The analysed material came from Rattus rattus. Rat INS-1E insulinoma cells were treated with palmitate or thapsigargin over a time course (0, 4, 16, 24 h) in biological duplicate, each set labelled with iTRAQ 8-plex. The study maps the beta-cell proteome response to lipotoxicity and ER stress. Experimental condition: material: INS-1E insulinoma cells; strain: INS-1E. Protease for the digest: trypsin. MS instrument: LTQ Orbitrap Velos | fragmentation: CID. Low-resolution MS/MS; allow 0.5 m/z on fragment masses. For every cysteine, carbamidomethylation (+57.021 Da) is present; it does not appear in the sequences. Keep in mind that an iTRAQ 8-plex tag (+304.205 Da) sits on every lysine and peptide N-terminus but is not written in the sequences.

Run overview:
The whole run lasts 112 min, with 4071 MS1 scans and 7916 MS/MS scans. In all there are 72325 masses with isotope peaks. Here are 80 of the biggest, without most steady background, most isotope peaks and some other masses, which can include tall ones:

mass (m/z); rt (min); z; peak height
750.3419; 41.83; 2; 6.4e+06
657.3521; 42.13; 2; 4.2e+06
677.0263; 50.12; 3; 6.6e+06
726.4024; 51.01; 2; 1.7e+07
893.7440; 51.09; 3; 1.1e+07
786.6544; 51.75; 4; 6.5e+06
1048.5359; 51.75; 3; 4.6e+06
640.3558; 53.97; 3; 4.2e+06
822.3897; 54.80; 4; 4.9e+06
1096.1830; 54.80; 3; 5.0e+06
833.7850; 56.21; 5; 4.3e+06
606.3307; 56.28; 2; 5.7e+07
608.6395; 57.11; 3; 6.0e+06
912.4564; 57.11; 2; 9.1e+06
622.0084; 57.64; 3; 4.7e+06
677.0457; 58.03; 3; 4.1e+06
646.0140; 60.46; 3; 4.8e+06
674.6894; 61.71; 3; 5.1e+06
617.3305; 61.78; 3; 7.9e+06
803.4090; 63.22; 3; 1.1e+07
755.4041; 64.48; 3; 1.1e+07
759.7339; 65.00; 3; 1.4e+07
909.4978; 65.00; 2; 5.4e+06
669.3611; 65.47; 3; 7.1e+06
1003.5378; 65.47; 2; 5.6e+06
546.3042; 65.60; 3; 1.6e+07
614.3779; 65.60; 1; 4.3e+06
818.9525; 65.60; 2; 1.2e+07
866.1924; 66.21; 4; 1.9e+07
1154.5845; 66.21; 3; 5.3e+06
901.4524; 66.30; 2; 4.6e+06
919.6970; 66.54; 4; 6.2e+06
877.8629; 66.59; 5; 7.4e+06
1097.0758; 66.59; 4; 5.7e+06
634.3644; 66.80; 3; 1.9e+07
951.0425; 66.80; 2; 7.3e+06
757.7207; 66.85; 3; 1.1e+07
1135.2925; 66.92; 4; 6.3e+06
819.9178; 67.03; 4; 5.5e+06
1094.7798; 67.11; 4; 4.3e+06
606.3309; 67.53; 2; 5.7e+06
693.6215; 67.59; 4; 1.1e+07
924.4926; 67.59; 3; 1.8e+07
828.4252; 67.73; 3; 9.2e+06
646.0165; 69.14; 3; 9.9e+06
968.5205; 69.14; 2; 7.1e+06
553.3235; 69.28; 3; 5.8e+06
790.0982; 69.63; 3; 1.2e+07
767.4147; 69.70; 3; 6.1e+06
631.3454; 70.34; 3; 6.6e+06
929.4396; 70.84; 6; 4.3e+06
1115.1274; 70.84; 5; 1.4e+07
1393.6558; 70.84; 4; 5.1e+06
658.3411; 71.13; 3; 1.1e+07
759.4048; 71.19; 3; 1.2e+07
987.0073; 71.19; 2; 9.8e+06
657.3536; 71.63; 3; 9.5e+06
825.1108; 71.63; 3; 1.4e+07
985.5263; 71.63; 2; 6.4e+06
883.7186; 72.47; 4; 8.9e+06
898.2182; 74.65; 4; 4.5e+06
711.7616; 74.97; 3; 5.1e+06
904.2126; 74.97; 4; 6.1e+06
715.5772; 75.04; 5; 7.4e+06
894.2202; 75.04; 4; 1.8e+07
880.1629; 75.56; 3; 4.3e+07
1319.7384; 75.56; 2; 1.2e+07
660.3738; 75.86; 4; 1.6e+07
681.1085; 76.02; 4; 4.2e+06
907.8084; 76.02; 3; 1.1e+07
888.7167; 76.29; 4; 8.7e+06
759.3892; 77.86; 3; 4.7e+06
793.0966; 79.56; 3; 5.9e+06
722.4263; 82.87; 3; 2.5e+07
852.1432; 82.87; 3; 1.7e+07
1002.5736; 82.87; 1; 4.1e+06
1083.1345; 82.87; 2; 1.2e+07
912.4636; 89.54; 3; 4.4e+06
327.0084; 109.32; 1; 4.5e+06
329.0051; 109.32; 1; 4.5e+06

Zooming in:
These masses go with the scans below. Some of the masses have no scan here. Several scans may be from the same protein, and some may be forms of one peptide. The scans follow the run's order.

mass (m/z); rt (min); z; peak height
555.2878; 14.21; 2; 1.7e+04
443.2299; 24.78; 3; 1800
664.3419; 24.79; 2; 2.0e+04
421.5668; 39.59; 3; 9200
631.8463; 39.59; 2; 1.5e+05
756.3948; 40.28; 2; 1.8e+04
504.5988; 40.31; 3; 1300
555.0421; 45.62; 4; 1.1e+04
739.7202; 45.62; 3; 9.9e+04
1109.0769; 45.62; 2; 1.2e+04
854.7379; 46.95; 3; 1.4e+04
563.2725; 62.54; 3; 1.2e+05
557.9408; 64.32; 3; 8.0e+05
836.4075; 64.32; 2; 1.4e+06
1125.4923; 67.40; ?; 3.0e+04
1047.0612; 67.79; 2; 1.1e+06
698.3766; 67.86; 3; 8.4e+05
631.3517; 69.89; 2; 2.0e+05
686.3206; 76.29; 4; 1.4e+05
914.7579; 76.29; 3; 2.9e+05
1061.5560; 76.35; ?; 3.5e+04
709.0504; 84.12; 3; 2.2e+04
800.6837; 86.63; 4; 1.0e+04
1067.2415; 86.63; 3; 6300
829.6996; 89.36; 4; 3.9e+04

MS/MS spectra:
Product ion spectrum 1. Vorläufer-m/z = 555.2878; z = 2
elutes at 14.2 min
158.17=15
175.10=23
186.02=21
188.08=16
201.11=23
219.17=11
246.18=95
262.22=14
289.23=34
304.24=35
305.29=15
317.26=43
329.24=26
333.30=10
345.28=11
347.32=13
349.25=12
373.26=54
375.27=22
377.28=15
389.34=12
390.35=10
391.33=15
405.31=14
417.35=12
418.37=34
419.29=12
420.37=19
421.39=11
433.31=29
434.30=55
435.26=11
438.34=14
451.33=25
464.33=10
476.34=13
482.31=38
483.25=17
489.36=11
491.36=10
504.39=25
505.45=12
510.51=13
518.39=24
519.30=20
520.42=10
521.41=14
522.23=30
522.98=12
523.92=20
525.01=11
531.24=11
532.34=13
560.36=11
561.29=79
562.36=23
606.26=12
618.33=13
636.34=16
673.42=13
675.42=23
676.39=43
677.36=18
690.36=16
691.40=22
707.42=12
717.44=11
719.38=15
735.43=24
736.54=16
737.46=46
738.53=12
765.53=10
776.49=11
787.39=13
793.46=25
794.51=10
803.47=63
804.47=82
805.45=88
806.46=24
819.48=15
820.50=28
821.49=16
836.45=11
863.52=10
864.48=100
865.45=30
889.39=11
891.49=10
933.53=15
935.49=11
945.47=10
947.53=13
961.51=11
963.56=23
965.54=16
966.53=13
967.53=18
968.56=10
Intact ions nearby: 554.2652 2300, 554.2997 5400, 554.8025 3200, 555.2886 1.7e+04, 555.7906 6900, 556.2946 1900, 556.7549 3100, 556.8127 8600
Ions assigned: -
Suggested sequence: no reliable match

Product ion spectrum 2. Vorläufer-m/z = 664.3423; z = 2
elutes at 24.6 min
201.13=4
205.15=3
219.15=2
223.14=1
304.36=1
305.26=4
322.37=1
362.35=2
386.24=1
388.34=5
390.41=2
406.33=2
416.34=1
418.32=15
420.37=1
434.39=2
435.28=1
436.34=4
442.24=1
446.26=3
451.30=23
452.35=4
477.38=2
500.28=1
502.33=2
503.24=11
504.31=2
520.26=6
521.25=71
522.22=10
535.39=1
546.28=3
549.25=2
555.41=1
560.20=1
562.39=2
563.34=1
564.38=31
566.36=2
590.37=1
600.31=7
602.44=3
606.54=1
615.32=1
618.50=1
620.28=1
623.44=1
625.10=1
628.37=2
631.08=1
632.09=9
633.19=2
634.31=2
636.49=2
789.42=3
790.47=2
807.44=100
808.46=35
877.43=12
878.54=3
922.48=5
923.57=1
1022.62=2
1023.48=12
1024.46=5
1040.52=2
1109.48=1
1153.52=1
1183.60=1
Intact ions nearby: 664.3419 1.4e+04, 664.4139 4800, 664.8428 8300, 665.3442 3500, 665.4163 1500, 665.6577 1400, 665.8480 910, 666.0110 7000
Ions assigned: 451.30: y3, 807.44: y7, 922.48: y8, 521.25: b2, 877.43: b6, 1040.52: b7, 789.42: y7-H2O, 503.24: b2-H2O, 600.31: b3-H2O, 1023.48: b7-NH3, 452.35: y3 isotope, 504.31: b2-H2O isotope, 522.22: b2 isotope, 808.46: y7 isotope, 878.54: b6 isotope, 923.57: y8 isotope, 1024.46: b7-NH3 isotope
Suggested sequence: TDPSGDYIR
Match confidence: 99%
Source protein: Cryptochrome-2 (Cry2, Q923I8, Rattus norvegicus)

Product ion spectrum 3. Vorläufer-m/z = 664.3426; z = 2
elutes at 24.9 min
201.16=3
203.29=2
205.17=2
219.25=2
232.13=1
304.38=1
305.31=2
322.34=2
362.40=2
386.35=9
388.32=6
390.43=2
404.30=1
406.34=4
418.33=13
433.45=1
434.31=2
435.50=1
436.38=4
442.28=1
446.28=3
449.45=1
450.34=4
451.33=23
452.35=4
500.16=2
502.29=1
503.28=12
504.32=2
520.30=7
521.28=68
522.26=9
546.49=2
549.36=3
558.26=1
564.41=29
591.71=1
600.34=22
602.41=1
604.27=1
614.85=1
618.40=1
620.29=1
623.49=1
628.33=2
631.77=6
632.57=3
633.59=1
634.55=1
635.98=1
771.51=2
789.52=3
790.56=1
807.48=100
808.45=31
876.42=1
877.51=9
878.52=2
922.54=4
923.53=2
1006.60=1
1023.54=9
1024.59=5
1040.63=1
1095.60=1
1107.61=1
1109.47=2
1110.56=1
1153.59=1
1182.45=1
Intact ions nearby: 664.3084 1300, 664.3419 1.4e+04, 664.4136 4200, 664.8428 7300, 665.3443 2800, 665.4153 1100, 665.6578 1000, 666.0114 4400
The same precursor as scan 2 and at about the same time. Shared peaks include scan 2's b2, b6, y3, y7 and y8.
Ions assigned: 451.33: y3, 807.48: y7, 922.54: y8, 406.34: b1, 521.28: b2, 877.51: b6, 434.31: y3-NH3, 549.36: y4-NH3, 789.52: y7-H2O, 503.28: b2-H2O, 600.34: b3-H2O, 1023.54: b7-NH3, 452.35: y3 isotope, 504.32: b2-H2O isotope, 522.26: b2 isotope, 790.56: y7-H2O isotope, 808.45: y7 isotope, 878.52: b6 isotope, 923.53: y8 isotope, 1024.59: b7-NH3 isotope
Suggested sequence: TDPSGDYIR
Match confidence: 99%
Source protein: Cryptochrome-2 (Cry2, Q923I8, Rattus norvegicus)

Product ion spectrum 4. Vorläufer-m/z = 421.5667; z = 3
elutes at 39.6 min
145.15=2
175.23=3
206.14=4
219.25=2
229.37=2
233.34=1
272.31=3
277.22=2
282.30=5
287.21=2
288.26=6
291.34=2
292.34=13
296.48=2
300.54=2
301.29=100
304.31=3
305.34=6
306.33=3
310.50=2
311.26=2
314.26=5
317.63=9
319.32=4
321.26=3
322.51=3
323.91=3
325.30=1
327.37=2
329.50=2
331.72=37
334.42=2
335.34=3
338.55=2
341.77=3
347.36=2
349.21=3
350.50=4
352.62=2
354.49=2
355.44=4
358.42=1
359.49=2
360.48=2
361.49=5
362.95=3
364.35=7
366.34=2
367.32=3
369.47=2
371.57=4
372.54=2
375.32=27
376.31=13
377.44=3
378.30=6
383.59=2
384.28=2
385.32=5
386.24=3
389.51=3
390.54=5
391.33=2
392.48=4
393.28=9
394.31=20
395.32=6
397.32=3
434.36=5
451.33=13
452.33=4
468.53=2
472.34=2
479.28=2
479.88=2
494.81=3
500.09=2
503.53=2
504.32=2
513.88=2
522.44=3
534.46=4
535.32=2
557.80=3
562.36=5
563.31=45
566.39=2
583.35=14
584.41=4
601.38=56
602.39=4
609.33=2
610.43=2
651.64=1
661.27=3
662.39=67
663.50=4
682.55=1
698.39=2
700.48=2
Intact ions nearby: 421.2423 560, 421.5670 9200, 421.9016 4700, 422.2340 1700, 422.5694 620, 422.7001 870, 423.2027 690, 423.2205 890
Ions assigned: 175.23: y1, 288.26: y2, 601.38: y5, 301.29: y5++, 434.36: b1, 563.31: b2, 662.39: b3, 331.72: b3++, 583.35: y5-H2O, 292.34: y5-H2O++, 584.41: y5-H2O isotope, 602.39: y5 isotope, 663.50: b3 isotope
Suggested sequence: EEVPTDLR
Match confidence: 98%
Source protein: BSD domain containing 1 (Bsdc1, A0A8I6AS17, Rattus norvegicus)

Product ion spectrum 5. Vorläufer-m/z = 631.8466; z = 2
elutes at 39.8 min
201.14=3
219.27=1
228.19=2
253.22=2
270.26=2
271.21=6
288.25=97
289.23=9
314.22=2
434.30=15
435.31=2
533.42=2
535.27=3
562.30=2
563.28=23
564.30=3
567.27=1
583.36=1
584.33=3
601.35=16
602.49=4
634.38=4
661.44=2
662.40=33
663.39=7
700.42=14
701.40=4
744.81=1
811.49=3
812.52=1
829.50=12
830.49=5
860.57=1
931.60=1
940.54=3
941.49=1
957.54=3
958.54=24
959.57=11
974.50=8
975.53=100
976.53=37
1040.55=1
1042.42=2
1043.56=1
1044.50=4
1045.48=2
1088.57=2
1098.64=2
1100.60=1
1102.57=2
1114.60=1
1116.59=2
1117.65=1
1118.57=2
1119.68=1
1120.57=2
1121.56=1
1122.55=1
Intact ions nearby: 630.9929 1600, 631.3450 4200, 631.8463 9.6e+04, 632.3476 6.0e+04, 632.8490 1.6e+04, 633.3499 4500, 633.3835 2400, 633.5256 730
Same neutral mass as scan 4, in a different charge state and at about the same time. Recurring here: scan 4's b1, b2, b3, y2 and y5.
Ions assigned: 288.25: y2, 601.35: y5, 700.42: y6, 829.50: y7, 434.30: b1, 563.28: b2, 662.40: b3, 975.53: b6, 271.21: y2-NH3, 584.33: y5-NH3, 811.49: y7-H2O, 957.54: b6-H2O, 958.54: b6-NH3, 535.27: a2, 634.38: a3, 435.31: b1 isotope, 564.30: b2 isotope, 602.49: y5 isotope, 663.39: b3 isotope, 701.40: y6 isotope, 830.49: y7 isotope, 959.57: b6-NH3 isotope, 976.53: b6 isotope
Suggested sequence: EEVPTDLR
Match confidence: 99%
Source protein: BSD domain containing 1 (Bsdc1, A0A8I6AS17, Rattus norvegicus)

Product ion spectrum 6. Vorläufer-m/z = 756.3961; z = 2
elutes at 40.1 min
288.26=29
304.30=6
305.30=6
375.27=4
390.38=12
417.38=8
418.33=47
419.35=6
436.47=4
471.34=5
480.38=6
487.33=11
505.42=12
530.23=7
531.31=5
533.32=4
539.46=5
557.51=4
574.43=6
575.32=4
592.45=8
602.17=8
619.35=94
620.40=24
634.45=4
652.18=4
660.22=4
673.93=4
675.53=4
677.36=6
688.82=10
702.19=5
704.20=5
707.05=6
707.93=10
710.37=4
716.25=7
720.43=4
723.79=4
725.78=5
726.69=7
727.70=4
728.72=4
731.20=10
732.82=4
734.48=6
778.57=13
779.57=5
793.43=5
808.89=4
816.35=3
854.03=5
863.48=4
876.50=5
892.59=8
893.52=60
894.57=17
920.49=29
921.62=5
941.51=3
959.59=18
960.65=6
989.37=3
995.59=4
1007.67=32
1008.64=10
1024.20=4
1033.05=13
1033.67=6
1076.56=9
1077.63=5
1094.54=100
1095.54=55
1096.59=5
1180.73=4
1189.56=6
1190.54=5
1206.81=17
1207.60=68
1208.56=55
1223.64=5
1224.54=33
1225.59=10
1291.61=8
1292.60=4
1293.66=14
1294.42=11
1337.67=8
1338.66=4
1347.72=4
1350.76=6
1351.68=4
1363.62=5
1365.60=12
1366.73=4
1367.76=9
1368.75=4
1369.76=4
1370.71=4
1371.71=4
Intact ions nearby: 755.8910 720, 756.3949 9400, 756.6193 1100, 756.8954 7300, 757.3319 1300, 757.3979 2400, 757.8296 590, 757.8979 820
Ions assigned: 288.26: y2, 417.38: y3, 619.35: y5, 734.48: y6, 863.48: y7, 920.49: y8, 1007.67: y9, 1094.54: y10, 418.33: b1, 505.42: b2, 592.45: b3, 778.57: b5, 893.52: b6, 1224.54: b9, 1337.67: b10, 1076.56: y10-H2O, 487.33: b2-H2O, 574.43: b3-H2O, 390.38: a1, 419.35: b1 isotope, 620.40: y5 isotope, 779.57: b5 isotope, 894.57: b6 isotope, 921.62: y8 isotope, 1008.64: y9 isotope, 1225.59: b9 isotope, 1338.66: b10 isotope
Suggested sequence: LSSGEDTTELR
Match confidence: 99%
Source protein: RNA binding motif protein 27 (Rbm27, A0ABK0L4J7, Rattus norvegicus)

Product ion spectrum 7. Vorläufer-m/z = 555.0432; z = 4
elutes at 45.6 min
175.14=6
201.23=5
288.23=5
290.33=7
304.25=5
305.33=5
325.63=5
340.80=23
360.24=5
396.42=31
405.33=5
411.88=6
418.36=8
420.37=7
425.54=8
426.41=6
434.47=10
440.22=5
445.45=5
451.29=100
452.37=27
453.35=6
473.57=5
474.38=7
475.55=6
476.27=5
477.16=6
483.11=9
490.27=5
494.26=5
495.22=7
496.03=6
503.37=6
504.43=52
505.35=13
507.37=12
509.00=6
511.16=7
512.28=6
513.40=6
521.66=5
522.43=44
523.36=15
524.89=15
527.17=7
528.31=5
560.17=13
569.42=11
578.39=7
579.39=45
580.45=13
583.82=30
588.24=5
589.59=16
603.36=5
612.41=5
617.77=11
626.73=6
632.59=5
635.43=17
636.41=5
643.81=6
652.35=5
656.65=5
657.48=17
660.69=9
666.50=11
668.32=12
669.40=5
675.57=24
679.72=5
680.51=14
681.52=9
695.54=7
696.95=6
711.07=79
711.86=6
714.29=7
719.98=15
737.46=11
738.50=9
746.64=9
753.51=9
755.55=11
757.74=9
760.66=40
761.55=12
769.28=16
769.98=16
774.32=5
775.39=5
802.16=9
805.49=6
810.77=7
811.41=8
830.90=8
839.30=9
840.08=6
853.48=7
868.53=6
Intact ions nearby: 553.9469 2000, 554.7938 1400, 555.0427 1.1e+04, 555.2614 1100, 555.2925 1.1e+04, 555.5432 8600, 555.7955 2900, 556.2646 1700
Ions assigned: 451.29: y1, 522.43: y2, 579.39: y3, 680.51: y4, 340.80: y4++, 617.77: y10++, 668.32: b3, 868.53: b5, 719.98: b11++, 504.43: y2-H2O, 666.50: y11-H2O++, 737.46: b4-H2O, 569.42: b8-H2O++, 711.07: b11-H2O++, 760.66: b12-H2O++, 675.57: y11++ or b10-H2O++, 523.36: y2 isotope, 580.45: y3 isotope, 669.40: b3 isotope
Suggested sequence: M[Oxidation]SESLDTADPAVTGAK
Match confidence: 99%
Source protein: Ras-related protein Rab-3A (Rab3a, P63012, Rattus norvegicus)

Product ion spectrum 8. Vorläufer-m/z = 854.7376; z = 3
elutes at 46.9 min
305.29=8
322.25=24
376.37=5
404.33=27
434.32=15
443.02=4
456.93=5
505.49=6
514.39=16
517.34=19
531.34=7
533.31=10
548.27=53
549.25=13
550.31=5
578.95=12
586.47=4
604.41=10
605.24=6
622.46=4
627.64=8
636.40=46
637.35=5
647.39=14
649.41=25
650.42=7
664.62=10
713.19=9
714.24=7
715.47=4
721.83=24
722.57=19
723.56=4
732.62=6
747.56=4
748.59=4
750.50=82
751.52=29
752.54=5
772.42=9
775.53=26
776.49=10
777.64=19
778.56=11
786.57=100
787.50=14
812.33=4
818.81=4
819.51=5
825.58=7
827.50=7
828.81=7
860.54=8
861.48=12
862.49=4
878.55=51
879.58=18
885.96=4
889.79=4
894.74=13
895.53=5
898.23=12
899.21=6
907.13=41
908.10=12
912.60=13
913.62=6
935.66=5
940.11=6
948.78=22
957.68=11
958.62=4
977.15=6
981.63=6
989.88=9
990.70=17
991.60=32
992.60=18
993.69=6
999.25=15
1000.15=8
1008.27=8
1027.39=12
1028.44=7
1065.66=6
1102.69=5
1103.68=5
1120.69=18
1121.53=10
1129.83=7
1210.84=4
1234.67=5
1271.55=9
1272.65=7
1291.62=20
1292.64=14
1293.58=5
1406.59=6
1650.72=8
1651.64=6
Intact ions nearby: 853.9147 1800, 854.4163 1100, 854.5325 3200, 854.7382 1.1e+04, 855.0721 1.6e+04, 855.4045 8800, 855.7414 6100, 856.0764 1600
Ions assigned: 322.25: y2, 548.27: y4, 649.41: y5, 750.50: y6, 878.55: y7, 991.60: y8, 1120.69: y9, 1234.67: y10, 1291.62: y11, 1406.59: y12, 1650.72: y14, 894.74: y15++, 434.32: b1, 533.31: b2, 647.39: b3, 775.53: b4, 912.60: b5, 456.93: b5++, 514.39: b6++, 578.95: b7++, 1271.55: b8, 636.40: b8++, 721.83: b10++, 786.57: b11++, 907.13: b13++, 957.68: b14++, 1008.27: b15++, 305.29: y2-NH3, 531.34: y4-NH3, 860.54: y7-H2O, 861.48: y7-NH3, 777.64: b11-H2O++, 898.23: b13-H2O++, 999.25: b15-H2O++, 505.49: a2, 549.25: y4 isotope, 650.42: y5 isotope, 751.52: y6 isotope, 776.49: b4 isotope, 862.49: y7-NH3 isotope, 879.58: y7 isotope, 913.62: b5 isotope, 992.60: y8 isotope, 1121.53: y9 isotope, 1272.65: b8 isotope, 1292.64: y11 isotope, 1651.64: y14 isotope
Suggested sequence: EVNQHDEDGNELQTTPEFR
Match confidence: 99%
Source protein: Protein CUSTOS (Custos, Q5I034, Rattus norvegicus)

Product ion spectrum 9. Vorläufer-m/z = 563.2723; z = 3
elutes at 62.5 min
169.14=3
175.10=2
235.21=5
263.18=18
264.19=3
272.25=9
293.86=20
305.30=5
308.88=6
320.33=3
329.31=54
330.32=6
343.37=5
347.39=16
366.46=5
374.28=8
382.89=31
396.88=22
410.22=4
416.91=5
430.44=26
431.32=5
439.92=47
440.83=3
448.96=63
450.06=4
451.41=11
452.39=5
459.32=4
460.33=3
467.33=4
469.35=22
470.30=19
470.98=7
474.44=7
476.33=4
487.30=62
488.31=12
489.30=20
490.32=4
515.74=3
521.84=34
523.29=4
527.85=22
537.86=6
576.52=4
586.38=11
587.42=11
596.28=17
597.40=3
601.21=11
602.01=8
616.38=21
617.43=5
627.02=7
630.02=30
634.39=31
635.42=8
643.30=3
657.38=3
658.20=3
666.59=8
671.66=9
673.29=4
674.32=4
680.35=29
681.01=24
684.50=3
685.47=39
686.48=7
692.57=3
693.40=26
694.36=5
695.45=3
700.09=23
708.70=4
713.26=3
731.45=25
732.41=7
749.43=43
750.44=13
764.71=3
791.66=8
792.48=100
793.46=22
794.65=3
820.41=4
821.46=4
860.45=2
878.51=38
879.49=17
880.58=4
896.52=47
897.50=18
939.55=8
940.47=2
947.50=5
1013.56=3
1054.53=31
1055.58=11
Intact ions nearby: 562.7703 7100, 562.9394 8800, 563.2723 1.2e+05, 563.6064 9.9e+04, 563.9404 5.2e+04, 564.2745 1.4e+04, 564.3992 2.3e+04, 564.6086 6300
Ions assigned: 175.10: y1, 272.25: y2, 329.31: y3, 430.44: y4, 487.30: y5, 634.39: y6, 749.43: y7, 896.52: y8, 448.96: y8++, 693.40: b3, 347.39: b3++, 792.48: b4, 396.88: b4++, 939.55: b5, 1054.53: b6, 527.85: b6++, 601.21: b7++, 630.02: b8++, 680.35: b9++, 469.35: y5-H2O, 616.38: y6-H2O, 731.45: y7-H2O, 439.92: y8-H2O++, 489.30: y9-H2O++, 700.09: b10-H2O++, 431.32: y4 isotope, 488.31: y5 isotope, 617.43: y6-H2O isotope, 635.42: y6 isotope, 694.36: b3 isotope, 750.44: y7 isotope, 793.46: b4 isotope, 897.50: y8 isotope, 940.47: b5 isotope, 1055.58: b6 isotope
Suggested sequence: CDP[Oxidation]VFDFGTGPR
Match confidence: 60%
Source protein: Eukaryotic translation initiation factor 2A (Eif2a, A0A8I6GH40, Rattus norvegicus), if the peptide is right

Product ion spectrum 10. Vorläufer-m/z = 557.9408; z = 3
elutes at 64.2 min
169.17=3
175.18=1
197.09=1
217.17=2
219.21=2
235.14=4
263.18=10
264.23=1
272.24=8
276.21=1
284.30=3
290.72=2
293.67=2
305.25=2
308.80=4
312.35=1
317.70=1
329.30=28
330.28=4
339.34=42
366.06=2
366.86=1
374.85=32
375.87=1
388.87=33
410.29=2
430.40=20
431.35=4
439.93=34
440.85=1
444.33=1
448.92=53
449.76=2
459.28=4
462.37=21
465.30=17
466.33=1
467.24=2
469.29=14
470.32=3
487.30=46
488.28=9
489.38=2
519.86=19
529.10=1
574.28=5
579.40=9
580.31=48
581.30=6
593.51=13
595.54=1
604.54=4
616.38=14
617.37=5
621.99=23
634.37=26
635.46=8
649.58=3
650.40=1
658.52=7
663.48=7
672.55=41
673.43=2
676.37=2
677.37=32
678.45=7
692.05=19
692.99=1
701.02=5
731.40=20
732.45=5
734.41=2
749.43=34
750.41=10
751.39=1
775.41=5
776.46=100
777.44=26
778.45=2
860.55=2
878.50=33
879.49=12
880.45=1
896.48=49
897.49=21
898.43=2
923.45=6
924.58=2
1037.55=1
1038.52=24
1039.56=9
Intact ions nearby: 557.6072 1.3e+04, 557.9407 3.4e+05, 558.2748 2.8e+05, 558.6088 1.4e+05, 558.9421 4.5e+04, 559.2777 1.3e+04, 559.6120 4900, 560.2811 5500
Ions assigned: 272.24: y2, 329.30: y3, 430.40: y4, 487.30: y5, 634.37: y6, 896.48: y8, 448.92: y8++, 604.54: y11++, 465.30: b1, 580.31: b2, 677.37: b3, 339.34: b3++, 776.46: b4, 388.87: b4++, 923.45: b5, 462.37: b5++, 1038.52: b6, 519.86: b6++, 593.51: b7++, 621.99: b8++, 672.55: b9++, 701.02: b10++, 469.29: y5-H2O, 616.38: y6-H2O, 308.80: y6-H2O++, 731.40: y7-H2O, 439.93: y8-H2O++, 663.48: b9-H2O++, 692.05: b10-H2O++, 749.43: y7 or b11++, 431.35: y4 isotope, 466.33: b1 isotope, 488.28: y5 isotope, 581.30: b2 isotope, 635.46: y6 isotope, 678.45: b3 isotope, 732.45: y7-H2O isotope, 777.44: b4 isotope, 897.49: y8 isotope, 924.58: b5 isotope, 1039.56: b6 isotope
Suggested sequence: CDPVFDFGTGPR
Match confidence: 99%
Source protein: Eukaryotic translation initiation factor 2A (Eif2a, A0A8I6GH40, Rattus norvegicus)

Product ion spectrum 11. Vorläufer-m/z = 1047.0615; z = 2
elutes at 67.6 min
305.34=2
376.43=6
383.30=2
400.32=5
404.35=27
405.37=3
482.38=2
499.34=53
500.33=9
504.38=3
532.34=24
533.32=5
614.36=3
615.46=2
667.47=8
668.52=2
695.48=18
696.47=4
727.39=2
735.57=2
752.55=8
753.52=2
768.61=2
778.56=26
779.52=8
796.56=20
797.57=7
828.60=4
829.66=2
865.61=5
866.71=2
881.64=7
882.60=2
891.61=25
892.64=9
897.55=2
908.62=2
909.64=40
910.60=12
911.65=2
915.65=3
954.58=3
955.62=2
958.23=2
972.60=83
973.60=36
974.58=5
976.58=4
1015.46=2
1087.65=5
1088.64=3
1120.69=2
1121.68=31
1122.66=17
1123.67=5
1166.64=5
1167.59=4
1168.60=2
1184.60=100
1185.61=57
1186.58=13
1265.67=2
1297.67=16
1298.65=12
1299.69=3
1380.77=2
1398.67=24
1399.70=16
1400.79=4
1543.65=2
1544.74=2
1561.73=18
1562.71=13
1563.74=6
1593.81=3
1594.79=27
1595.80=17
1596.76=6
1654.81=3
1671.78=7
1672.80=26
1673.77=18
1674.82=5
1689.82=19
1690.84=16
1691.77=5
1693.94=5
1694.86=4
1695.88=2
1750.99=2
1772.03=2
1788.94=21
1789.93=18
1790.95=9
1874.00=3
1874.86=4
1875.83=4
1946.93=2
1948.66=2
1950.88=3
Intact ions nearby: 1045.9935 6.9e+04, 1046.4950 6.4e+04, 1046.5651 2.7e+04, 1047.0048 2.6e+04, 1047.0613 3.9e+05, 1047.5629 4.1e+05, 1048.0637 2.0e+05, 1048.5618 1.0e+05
Ions assigned: 400.32: y4, 499.34: y5, 614.36: y6, 727.39: y7, 828.60: y8, 915.65: y9, 972.60: y10, 1087.65: y11, 1184.60: y12, 1297.67: y13, 1398.67: y14, 1561.73: y15, 1689.82: y16, 404.35: b1, 532.34: b2, 695.48: b3, 796.56: b4, 909.64: b5, 1121.68: b7, 1265.67: b9, 1594.79: b12, 1693.94: b13, 1750.99: b14, 383.30: y4-NH3, 482.38: y5-NH3, 897.55: y9-H2O, 954.58: y10-H2O, 1166.64: y12-H2O, 1380.77: y14-H2O, 1544.74: y15-NH3, 1671.78: y16-H2O, 1672.80: y16-NH3, 778.56: b4-H2O, 891.61: b5-H2O, 376.43: a1, 504.38: a2, 667.47: a3, 768.61: a4, 881.64: a5, 405.37: b1 isotope, 500.33: y5 isotope, 533.32: b2 isotope, 696.47: b3 isotope, 797.57: b4 isotope, 829.66: y8 isotope, 910.60: b5 isotope, 973.60: y10 isotope, 1088.64: y11 isotope, 1122.66: b7 isotope, 1185.61: y12 isotope, 1298.65: y13 isotope, 1399.70: y14 isotope, 1562.71: y15 isotope, 1595.80: b12 isotope, 1673.77: y16-NH3 isotope, 1690.84: y16 isotope, 1694.86: b13 isotope
Suggested sequence: VQYTLPDGSTLDVGPAR
Match confidence: 99%
Source protein: Beta-centractin (Actr1b, B2RYJ7, Rattus norvegicus)

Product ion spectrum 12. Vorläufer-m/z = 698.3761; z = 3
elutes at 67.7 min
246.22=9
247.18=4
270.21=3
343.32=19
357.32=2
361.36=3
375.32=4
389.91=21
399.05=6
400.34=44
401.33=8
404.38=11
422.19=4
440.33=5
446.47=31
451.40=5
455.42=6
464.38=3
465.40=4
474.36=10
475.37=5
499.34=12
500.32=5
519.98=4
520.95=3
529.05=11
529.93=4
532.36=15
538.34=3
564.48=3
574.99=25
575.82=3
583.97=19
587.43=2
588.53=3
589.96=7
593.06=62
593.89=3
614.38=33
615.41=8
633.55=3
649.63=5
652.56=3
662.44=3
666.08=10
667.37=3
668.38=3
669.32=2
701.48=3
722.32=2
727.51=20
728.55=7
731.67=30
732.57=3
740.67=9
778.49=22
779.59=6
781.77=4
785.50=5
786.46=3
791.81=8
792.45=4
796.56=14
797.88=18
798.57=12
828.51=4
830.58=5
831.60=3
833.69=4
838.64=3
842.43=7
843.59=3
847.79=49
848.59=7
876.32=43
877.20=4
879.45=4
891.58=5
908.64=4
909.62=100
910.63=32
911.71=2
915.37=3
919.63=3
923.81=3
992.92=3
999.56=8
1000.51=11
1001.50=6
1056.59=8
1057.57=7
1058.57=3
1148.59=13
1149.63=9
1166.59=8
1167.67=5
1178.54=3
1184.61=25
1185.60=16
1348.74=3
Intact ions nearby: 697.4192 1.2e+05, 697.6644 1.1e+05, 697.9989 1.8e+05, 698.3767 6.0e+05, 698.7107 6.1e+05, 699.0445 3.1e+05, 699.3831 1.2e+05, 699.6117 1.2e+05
The same neutral mass as scan 11, at another charge and at about the same time. Shared peaks include that scan's b4, b5, y4, y5, y6, y7, y8 and y12.
Ions assigned: 246.22: y2, 343.32: y3, 400.34: y4, 499.34: y5, 614.38: y6, 727.51: y7, 828.51: y8, 1184.61: y12, 593.06: y12++, 404.38: b1, 532.36: b2, 796.56: b4, 909.62: b5, 740.67: b11++, 797.88: b12++, 847.79: b13++, 876.32: b14++, 583.97: y12-H2O++, 778.49: b4-H2O, 891.58: b5-H2O, 731.67: b11-H2O++, 401.33: y4 isotope, 500.32: y5 isotope, 615.41: y6 isotope, 728.55: y7 isotope, 910.63: b5 isotope, 1185.60: y12 isotope
Suggested sequence: VQYTLPDGSTLDVGPAR
Match confidence: 99%
Source protein: Beta-centractin (Actr1b, B2RYJ7, Rattus norvegicus)

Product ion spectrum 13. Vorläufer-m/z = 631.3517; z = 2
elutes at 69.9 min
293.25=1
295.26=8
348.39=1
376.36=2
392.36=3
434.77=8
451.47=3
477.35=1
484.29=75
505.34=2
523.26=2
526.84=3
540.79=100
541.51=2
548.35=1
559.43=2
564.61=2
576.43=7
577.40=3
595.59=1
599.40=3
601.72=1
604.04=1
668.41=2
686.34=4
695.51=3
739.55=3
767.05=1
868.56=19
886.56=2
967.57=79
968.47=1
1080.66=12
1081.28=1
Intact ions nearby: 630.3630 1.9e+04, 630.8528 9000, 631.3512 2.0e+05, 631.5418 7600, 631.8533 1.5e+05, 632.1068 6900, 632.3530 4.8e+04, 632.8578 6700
Ions assigned: 295.26: y2, 686.34: y5, 576.43: b3, 739.55: b4, 868.56: b5, 967.57: b6, 1080.66: b7, 505.34: y4-H2O, 968.47: b6 isotope
Suggested sequence: ATVYEVIY
Match confidence: 99%
Source protein: Transducin-like enhancer protein 3 (Tle3, Q9JIT3, Rattus norvegicus) (or a close relative)

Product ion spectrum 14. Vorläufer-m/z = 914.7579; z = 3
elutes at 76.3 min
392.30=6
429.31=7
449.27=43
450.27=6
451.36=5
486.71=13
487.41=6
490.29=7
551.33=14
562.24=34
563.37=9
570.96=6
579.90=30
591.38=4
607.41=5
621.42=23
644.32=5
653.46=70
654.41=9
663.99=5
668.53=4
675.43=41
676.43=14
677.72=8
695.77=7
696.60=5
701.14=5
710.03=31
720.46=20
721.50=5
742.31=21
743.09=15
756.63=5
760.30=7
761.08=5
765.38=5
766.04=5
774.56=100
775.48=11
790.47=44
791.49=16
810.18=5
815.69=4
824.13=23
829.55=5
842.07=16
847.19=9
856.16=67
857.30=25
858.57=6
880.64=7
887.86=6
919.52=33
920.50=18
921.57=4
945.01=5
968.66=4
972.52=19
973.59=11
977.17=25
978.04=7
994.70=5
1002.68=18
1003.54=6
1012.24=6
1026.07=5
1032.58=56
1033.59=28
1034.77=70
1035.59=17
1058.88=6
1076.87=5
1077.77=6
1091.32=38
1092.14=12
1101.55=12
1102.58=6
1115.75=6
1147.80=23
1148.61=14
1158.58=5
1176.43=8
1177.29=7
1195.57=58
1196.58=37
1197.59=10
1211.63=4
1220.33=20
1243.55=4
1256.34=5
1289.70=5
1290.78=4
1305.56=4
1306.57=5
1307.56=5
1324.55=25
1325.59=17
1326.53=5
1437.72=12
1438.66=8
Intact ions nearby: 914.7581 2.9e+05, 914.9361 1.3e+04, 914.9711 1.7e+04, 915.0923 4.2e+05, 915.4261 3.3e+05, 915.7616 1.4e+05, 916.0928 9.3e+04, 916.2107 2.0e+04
Ions assigned: 392.30: y3, 449.27: y4, 562.24: y5, 675.43: y6, 790.47: y7, 919.52: y8, 1032.58: y9, 1195.57: y10, 1324.55: y11, 1437.72: y12, 1012.24: y17++, 490.29: b2, 591.38: b3, 720.46: b4, 429.31: b5++, 972.52: b6, 486.71: b6++, 1101.55: b7, 551.33: b7++, 1158.58: b8, 579.90: b8++, 1305.56: b9, 653.46: b9++, 710.03: b10++, 774.56: b11++, 856.16: b12++, 977.17: b14++, 1034.77: b15++, 1091.32: b16++, 1147.80: b17++, 1176.43: b18++, 829.55: a5, 450.27: y4 isotope, 676.43: y6 isotope, 721.50: b4 isotope, 791.49: y7 isotope, 920.50: y8 isotope, 973.59: b6 isotope, 1033.59: y9 isotope, 1102.58: b7 isotope, 1196.58: y10 isotope, 1325.59: y11 isotope, 1438.66: y12 isotope
Suggested sequence: GQTEHDEGM[Oxidation]LEYLEDIIGCGR
Match confidence: 99%
Source protein: Structural maintenance of chromosomes protein (Smc4, A0A8I5ZMN6, Rattus norvegicus)

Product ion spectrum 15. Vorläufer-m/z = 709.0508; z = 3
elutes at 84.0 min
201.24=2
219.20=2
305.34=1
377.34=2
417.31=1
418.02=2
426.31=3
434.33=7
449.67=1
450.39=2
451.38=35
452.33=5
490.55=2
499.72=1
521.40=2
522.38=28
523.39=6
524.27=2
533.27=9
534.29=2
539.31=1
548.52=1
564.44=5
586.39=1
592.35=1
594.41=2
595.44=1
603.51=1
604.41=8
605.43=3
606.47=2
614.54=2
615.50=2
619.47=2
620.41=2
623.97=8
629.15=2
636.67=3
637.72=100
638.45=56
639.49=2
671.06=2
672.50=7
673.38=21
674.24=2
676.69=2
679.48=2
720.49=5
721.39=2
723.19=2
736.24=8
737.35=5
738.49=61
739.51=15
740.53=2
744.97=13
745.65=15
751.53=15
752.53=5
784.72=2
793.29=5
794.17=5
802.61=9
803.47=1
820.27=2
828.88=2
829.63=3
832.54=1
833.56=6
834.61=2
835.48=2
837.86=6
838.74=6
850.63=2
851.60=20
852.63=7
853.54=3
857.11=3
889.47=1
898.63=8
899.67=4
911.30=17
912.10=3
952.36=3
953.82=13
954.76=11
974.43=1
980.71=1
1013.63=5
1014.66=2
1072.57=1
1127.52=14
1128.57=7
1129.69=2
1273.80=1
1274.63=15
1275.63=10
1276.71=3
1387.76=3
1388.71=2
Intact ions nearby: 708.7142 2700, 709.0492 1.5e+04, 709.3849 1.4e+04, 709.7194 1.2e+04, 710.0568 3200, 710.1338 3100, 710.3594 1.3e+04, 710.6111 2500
Ions assigned: 451.38: y1, 522.38: y2, 738.49: y4, 851.60: y5, 426.31: y5++, 614.54: y8++, 533.27: b2, 604.41: b3, 751.53: b4, 898.63: b5, 1013.63: b6, 1127.52: b7, 564.44: b7++, 1274.63: b8, 637.72: b8++, 1387.76: b9, 744.97: b10++, 802.61: b11++, 619.47: y3-H2O, 720.49: y4-H2O, 833.56: y5-H2O, 452.33: y1 isotope, 523.39: y2 isotope, 534.29: b2 isotope, 721.39: y4-H2O isotope, 739.51: y4 isotope, 834.61: y5-H2O isotope, 852.63: y5 isotope, 899.67: b5 isotope, 1014.66: b6 isotope, 1128.57: b7 isotope, 1275.63: b8 isotope, 1388.71: b9 isotope
Suggested sequence: EVAFFN[Deamidated]NFLTDAK
Match confidence: 85%
Other possibilities: EVAFFNN[Deamidated]FLTDAK (prob. 15%)
Too few site-determining ions to place the modification firmly.
Source protein: Arsenite-resistance protein 2 (Srrt, A0A8I6AM26, Rattus norvegicus)

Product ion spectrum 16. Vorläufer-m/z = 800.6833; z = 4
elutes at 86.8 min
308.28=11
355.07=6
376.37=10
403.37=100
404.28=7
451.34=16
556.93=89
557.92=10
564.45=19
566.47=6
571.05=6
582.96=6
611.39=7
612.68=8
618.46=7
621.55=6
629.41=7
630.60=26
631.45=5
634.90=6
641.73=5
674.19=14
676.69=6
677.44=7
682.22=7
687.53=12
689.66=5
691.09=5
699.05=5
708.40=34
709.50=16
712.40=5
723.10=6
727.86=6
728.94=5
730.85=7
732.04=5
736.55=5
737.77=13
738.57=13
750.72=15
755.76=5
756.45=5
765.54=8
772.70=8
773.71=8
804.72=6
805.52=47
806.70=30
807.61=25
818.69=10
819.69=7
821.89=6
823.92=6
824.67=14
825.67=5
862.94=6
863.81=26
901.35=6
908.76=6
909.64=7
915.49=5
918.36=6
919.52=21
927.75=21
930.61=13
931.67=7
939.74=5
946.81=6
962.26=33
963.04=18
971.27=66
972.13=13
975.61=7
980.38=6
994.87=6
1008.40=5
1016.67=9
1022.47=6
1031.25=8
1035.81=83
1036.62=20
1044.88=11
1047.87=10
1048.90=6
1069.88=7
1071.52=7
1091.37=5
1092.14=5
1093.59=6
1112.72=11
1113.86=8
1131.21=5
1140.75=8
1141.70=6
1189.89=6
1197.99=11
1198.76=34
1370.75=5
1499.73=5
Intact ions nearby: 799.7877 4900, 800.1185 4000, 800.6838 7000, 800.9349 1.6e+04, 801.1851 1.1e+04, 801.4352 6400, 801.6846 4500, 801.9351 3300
Ions assigned: 451.34: y1, 708.40: y3, 805.52: y4, 403.37: y4++, 1112.72: y7, 556.93: y7++, 630.60: y8++, 674.19: y9++, 376.37: b1, 629.41: b4, 930.61: b7, 1140.75: b9, 1370.75: b11, 1499.73: b12, 750.72: b12++, 863.81: b14++, 927.75: b15++, 971.27: b16++, 1044.88: b17++, 1197.99: b20++, 962.26: b16-H2O++, 1035.81: b17-H2O++, 709.50: y3 isotope, 806.70: y4 isotope, 931.67: b7 isotope, 1113.86: y7 isotope
Suggested sequence: AGPVGDEPLTEEILQSFPPLPPCK
Match confidence: 99%
Source protein: Kinesin family member 23 (Kif23, A0A8I6GJ20, Rattus norvegicus)

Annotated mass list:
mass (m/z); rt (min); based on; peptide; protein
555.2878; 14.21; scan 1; unknown; -
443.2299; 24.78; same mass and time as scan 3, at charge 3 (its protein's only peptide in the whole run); TDPSGDYIR; Cry2 (rests on one peptide)
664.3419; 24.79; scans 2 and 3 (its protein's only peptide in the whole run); TDPSGDYIR; Cry2 (rests on one peptide)
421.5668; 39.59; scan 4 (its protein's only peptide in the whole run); EEVPTDLR; Bsdc1 (rests on one peptide)
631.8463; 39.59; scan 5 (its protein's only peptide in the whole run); EEVPTDLR; Bsdc1 (rests on one peptide)
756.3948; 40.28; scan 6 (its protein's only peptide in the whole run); LSSGEDTTELR; Rbm27 (rests on one peptide)
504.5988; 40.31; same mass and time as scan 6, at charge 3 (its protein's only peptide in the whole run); LSSGEDTTELR; Rbm27 (rests on one peptide)
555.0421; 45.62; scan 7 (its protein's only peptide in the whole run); M[Oxidation]SESLDTADPAVTGAK; Rab3a (rests on one peptide)
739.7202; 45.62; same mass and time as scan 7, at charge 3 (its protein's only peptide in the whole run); M[Oxidation]SESLDTADPAVTGAK; Rab3a (rests on one peptide)
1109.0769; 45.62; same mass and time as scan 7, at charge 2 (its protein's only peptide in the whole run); M[Oxidation]SESLDTADPAVTGAK; Rab3a (rests on one peptide)
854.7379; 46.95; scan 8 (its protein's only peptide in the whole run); EVNQHDEDGNELQTTPEFR; Custos (rests on one peptide)
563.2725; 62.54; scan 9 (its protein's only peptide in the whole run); CDP[Oxidation]VFDFGTGPR (uncertain); Eif2a, if the peptide is right (rests on one peptide)
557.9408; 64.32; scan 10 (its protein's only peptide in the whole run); CDPVFDFGTGPR; Eif2a (rests on one peptide)
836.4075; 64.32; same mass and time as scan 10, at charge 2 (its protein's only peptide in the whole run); CDPVFDFGTGPR; Eif2a (rests on one peptide)
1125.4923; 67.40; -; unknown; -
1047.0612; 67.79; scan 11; VQYTLPDGSTLDVGPAR; Actr1b
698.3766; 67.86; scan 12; VQYTLPDGSTLDVGPAR; Actr1b
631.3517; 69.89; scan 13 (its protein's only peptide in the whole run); ATVYEVIY; Tle3 (or a close relative) (rests on one peptide)
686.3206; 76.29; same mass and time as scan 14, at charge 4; GQTEHDEGM[Oxidation]LEYLEDIIGCGR; Smc4
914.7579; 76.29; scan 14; GQTEHDEGM[Oxidation]LEYLEDIIGCGR; Smc4
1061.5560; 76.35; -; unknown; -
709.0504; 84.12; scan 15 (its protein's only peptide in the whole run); EVAFFN[Deamidated]NFLTDAK (site uncertain); Srrt (rests on one peptide)
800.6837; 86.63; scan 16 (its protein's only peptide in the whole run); AGPVGDEPLTEEILQSFPPLPPCK; Kif23 (rests on one peptide)
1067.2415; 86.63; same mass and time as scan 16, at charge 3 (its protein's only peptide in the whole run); AGPVGDEPLTEEILQSFPPLPPCK; Kif23 (rests on one peptide)
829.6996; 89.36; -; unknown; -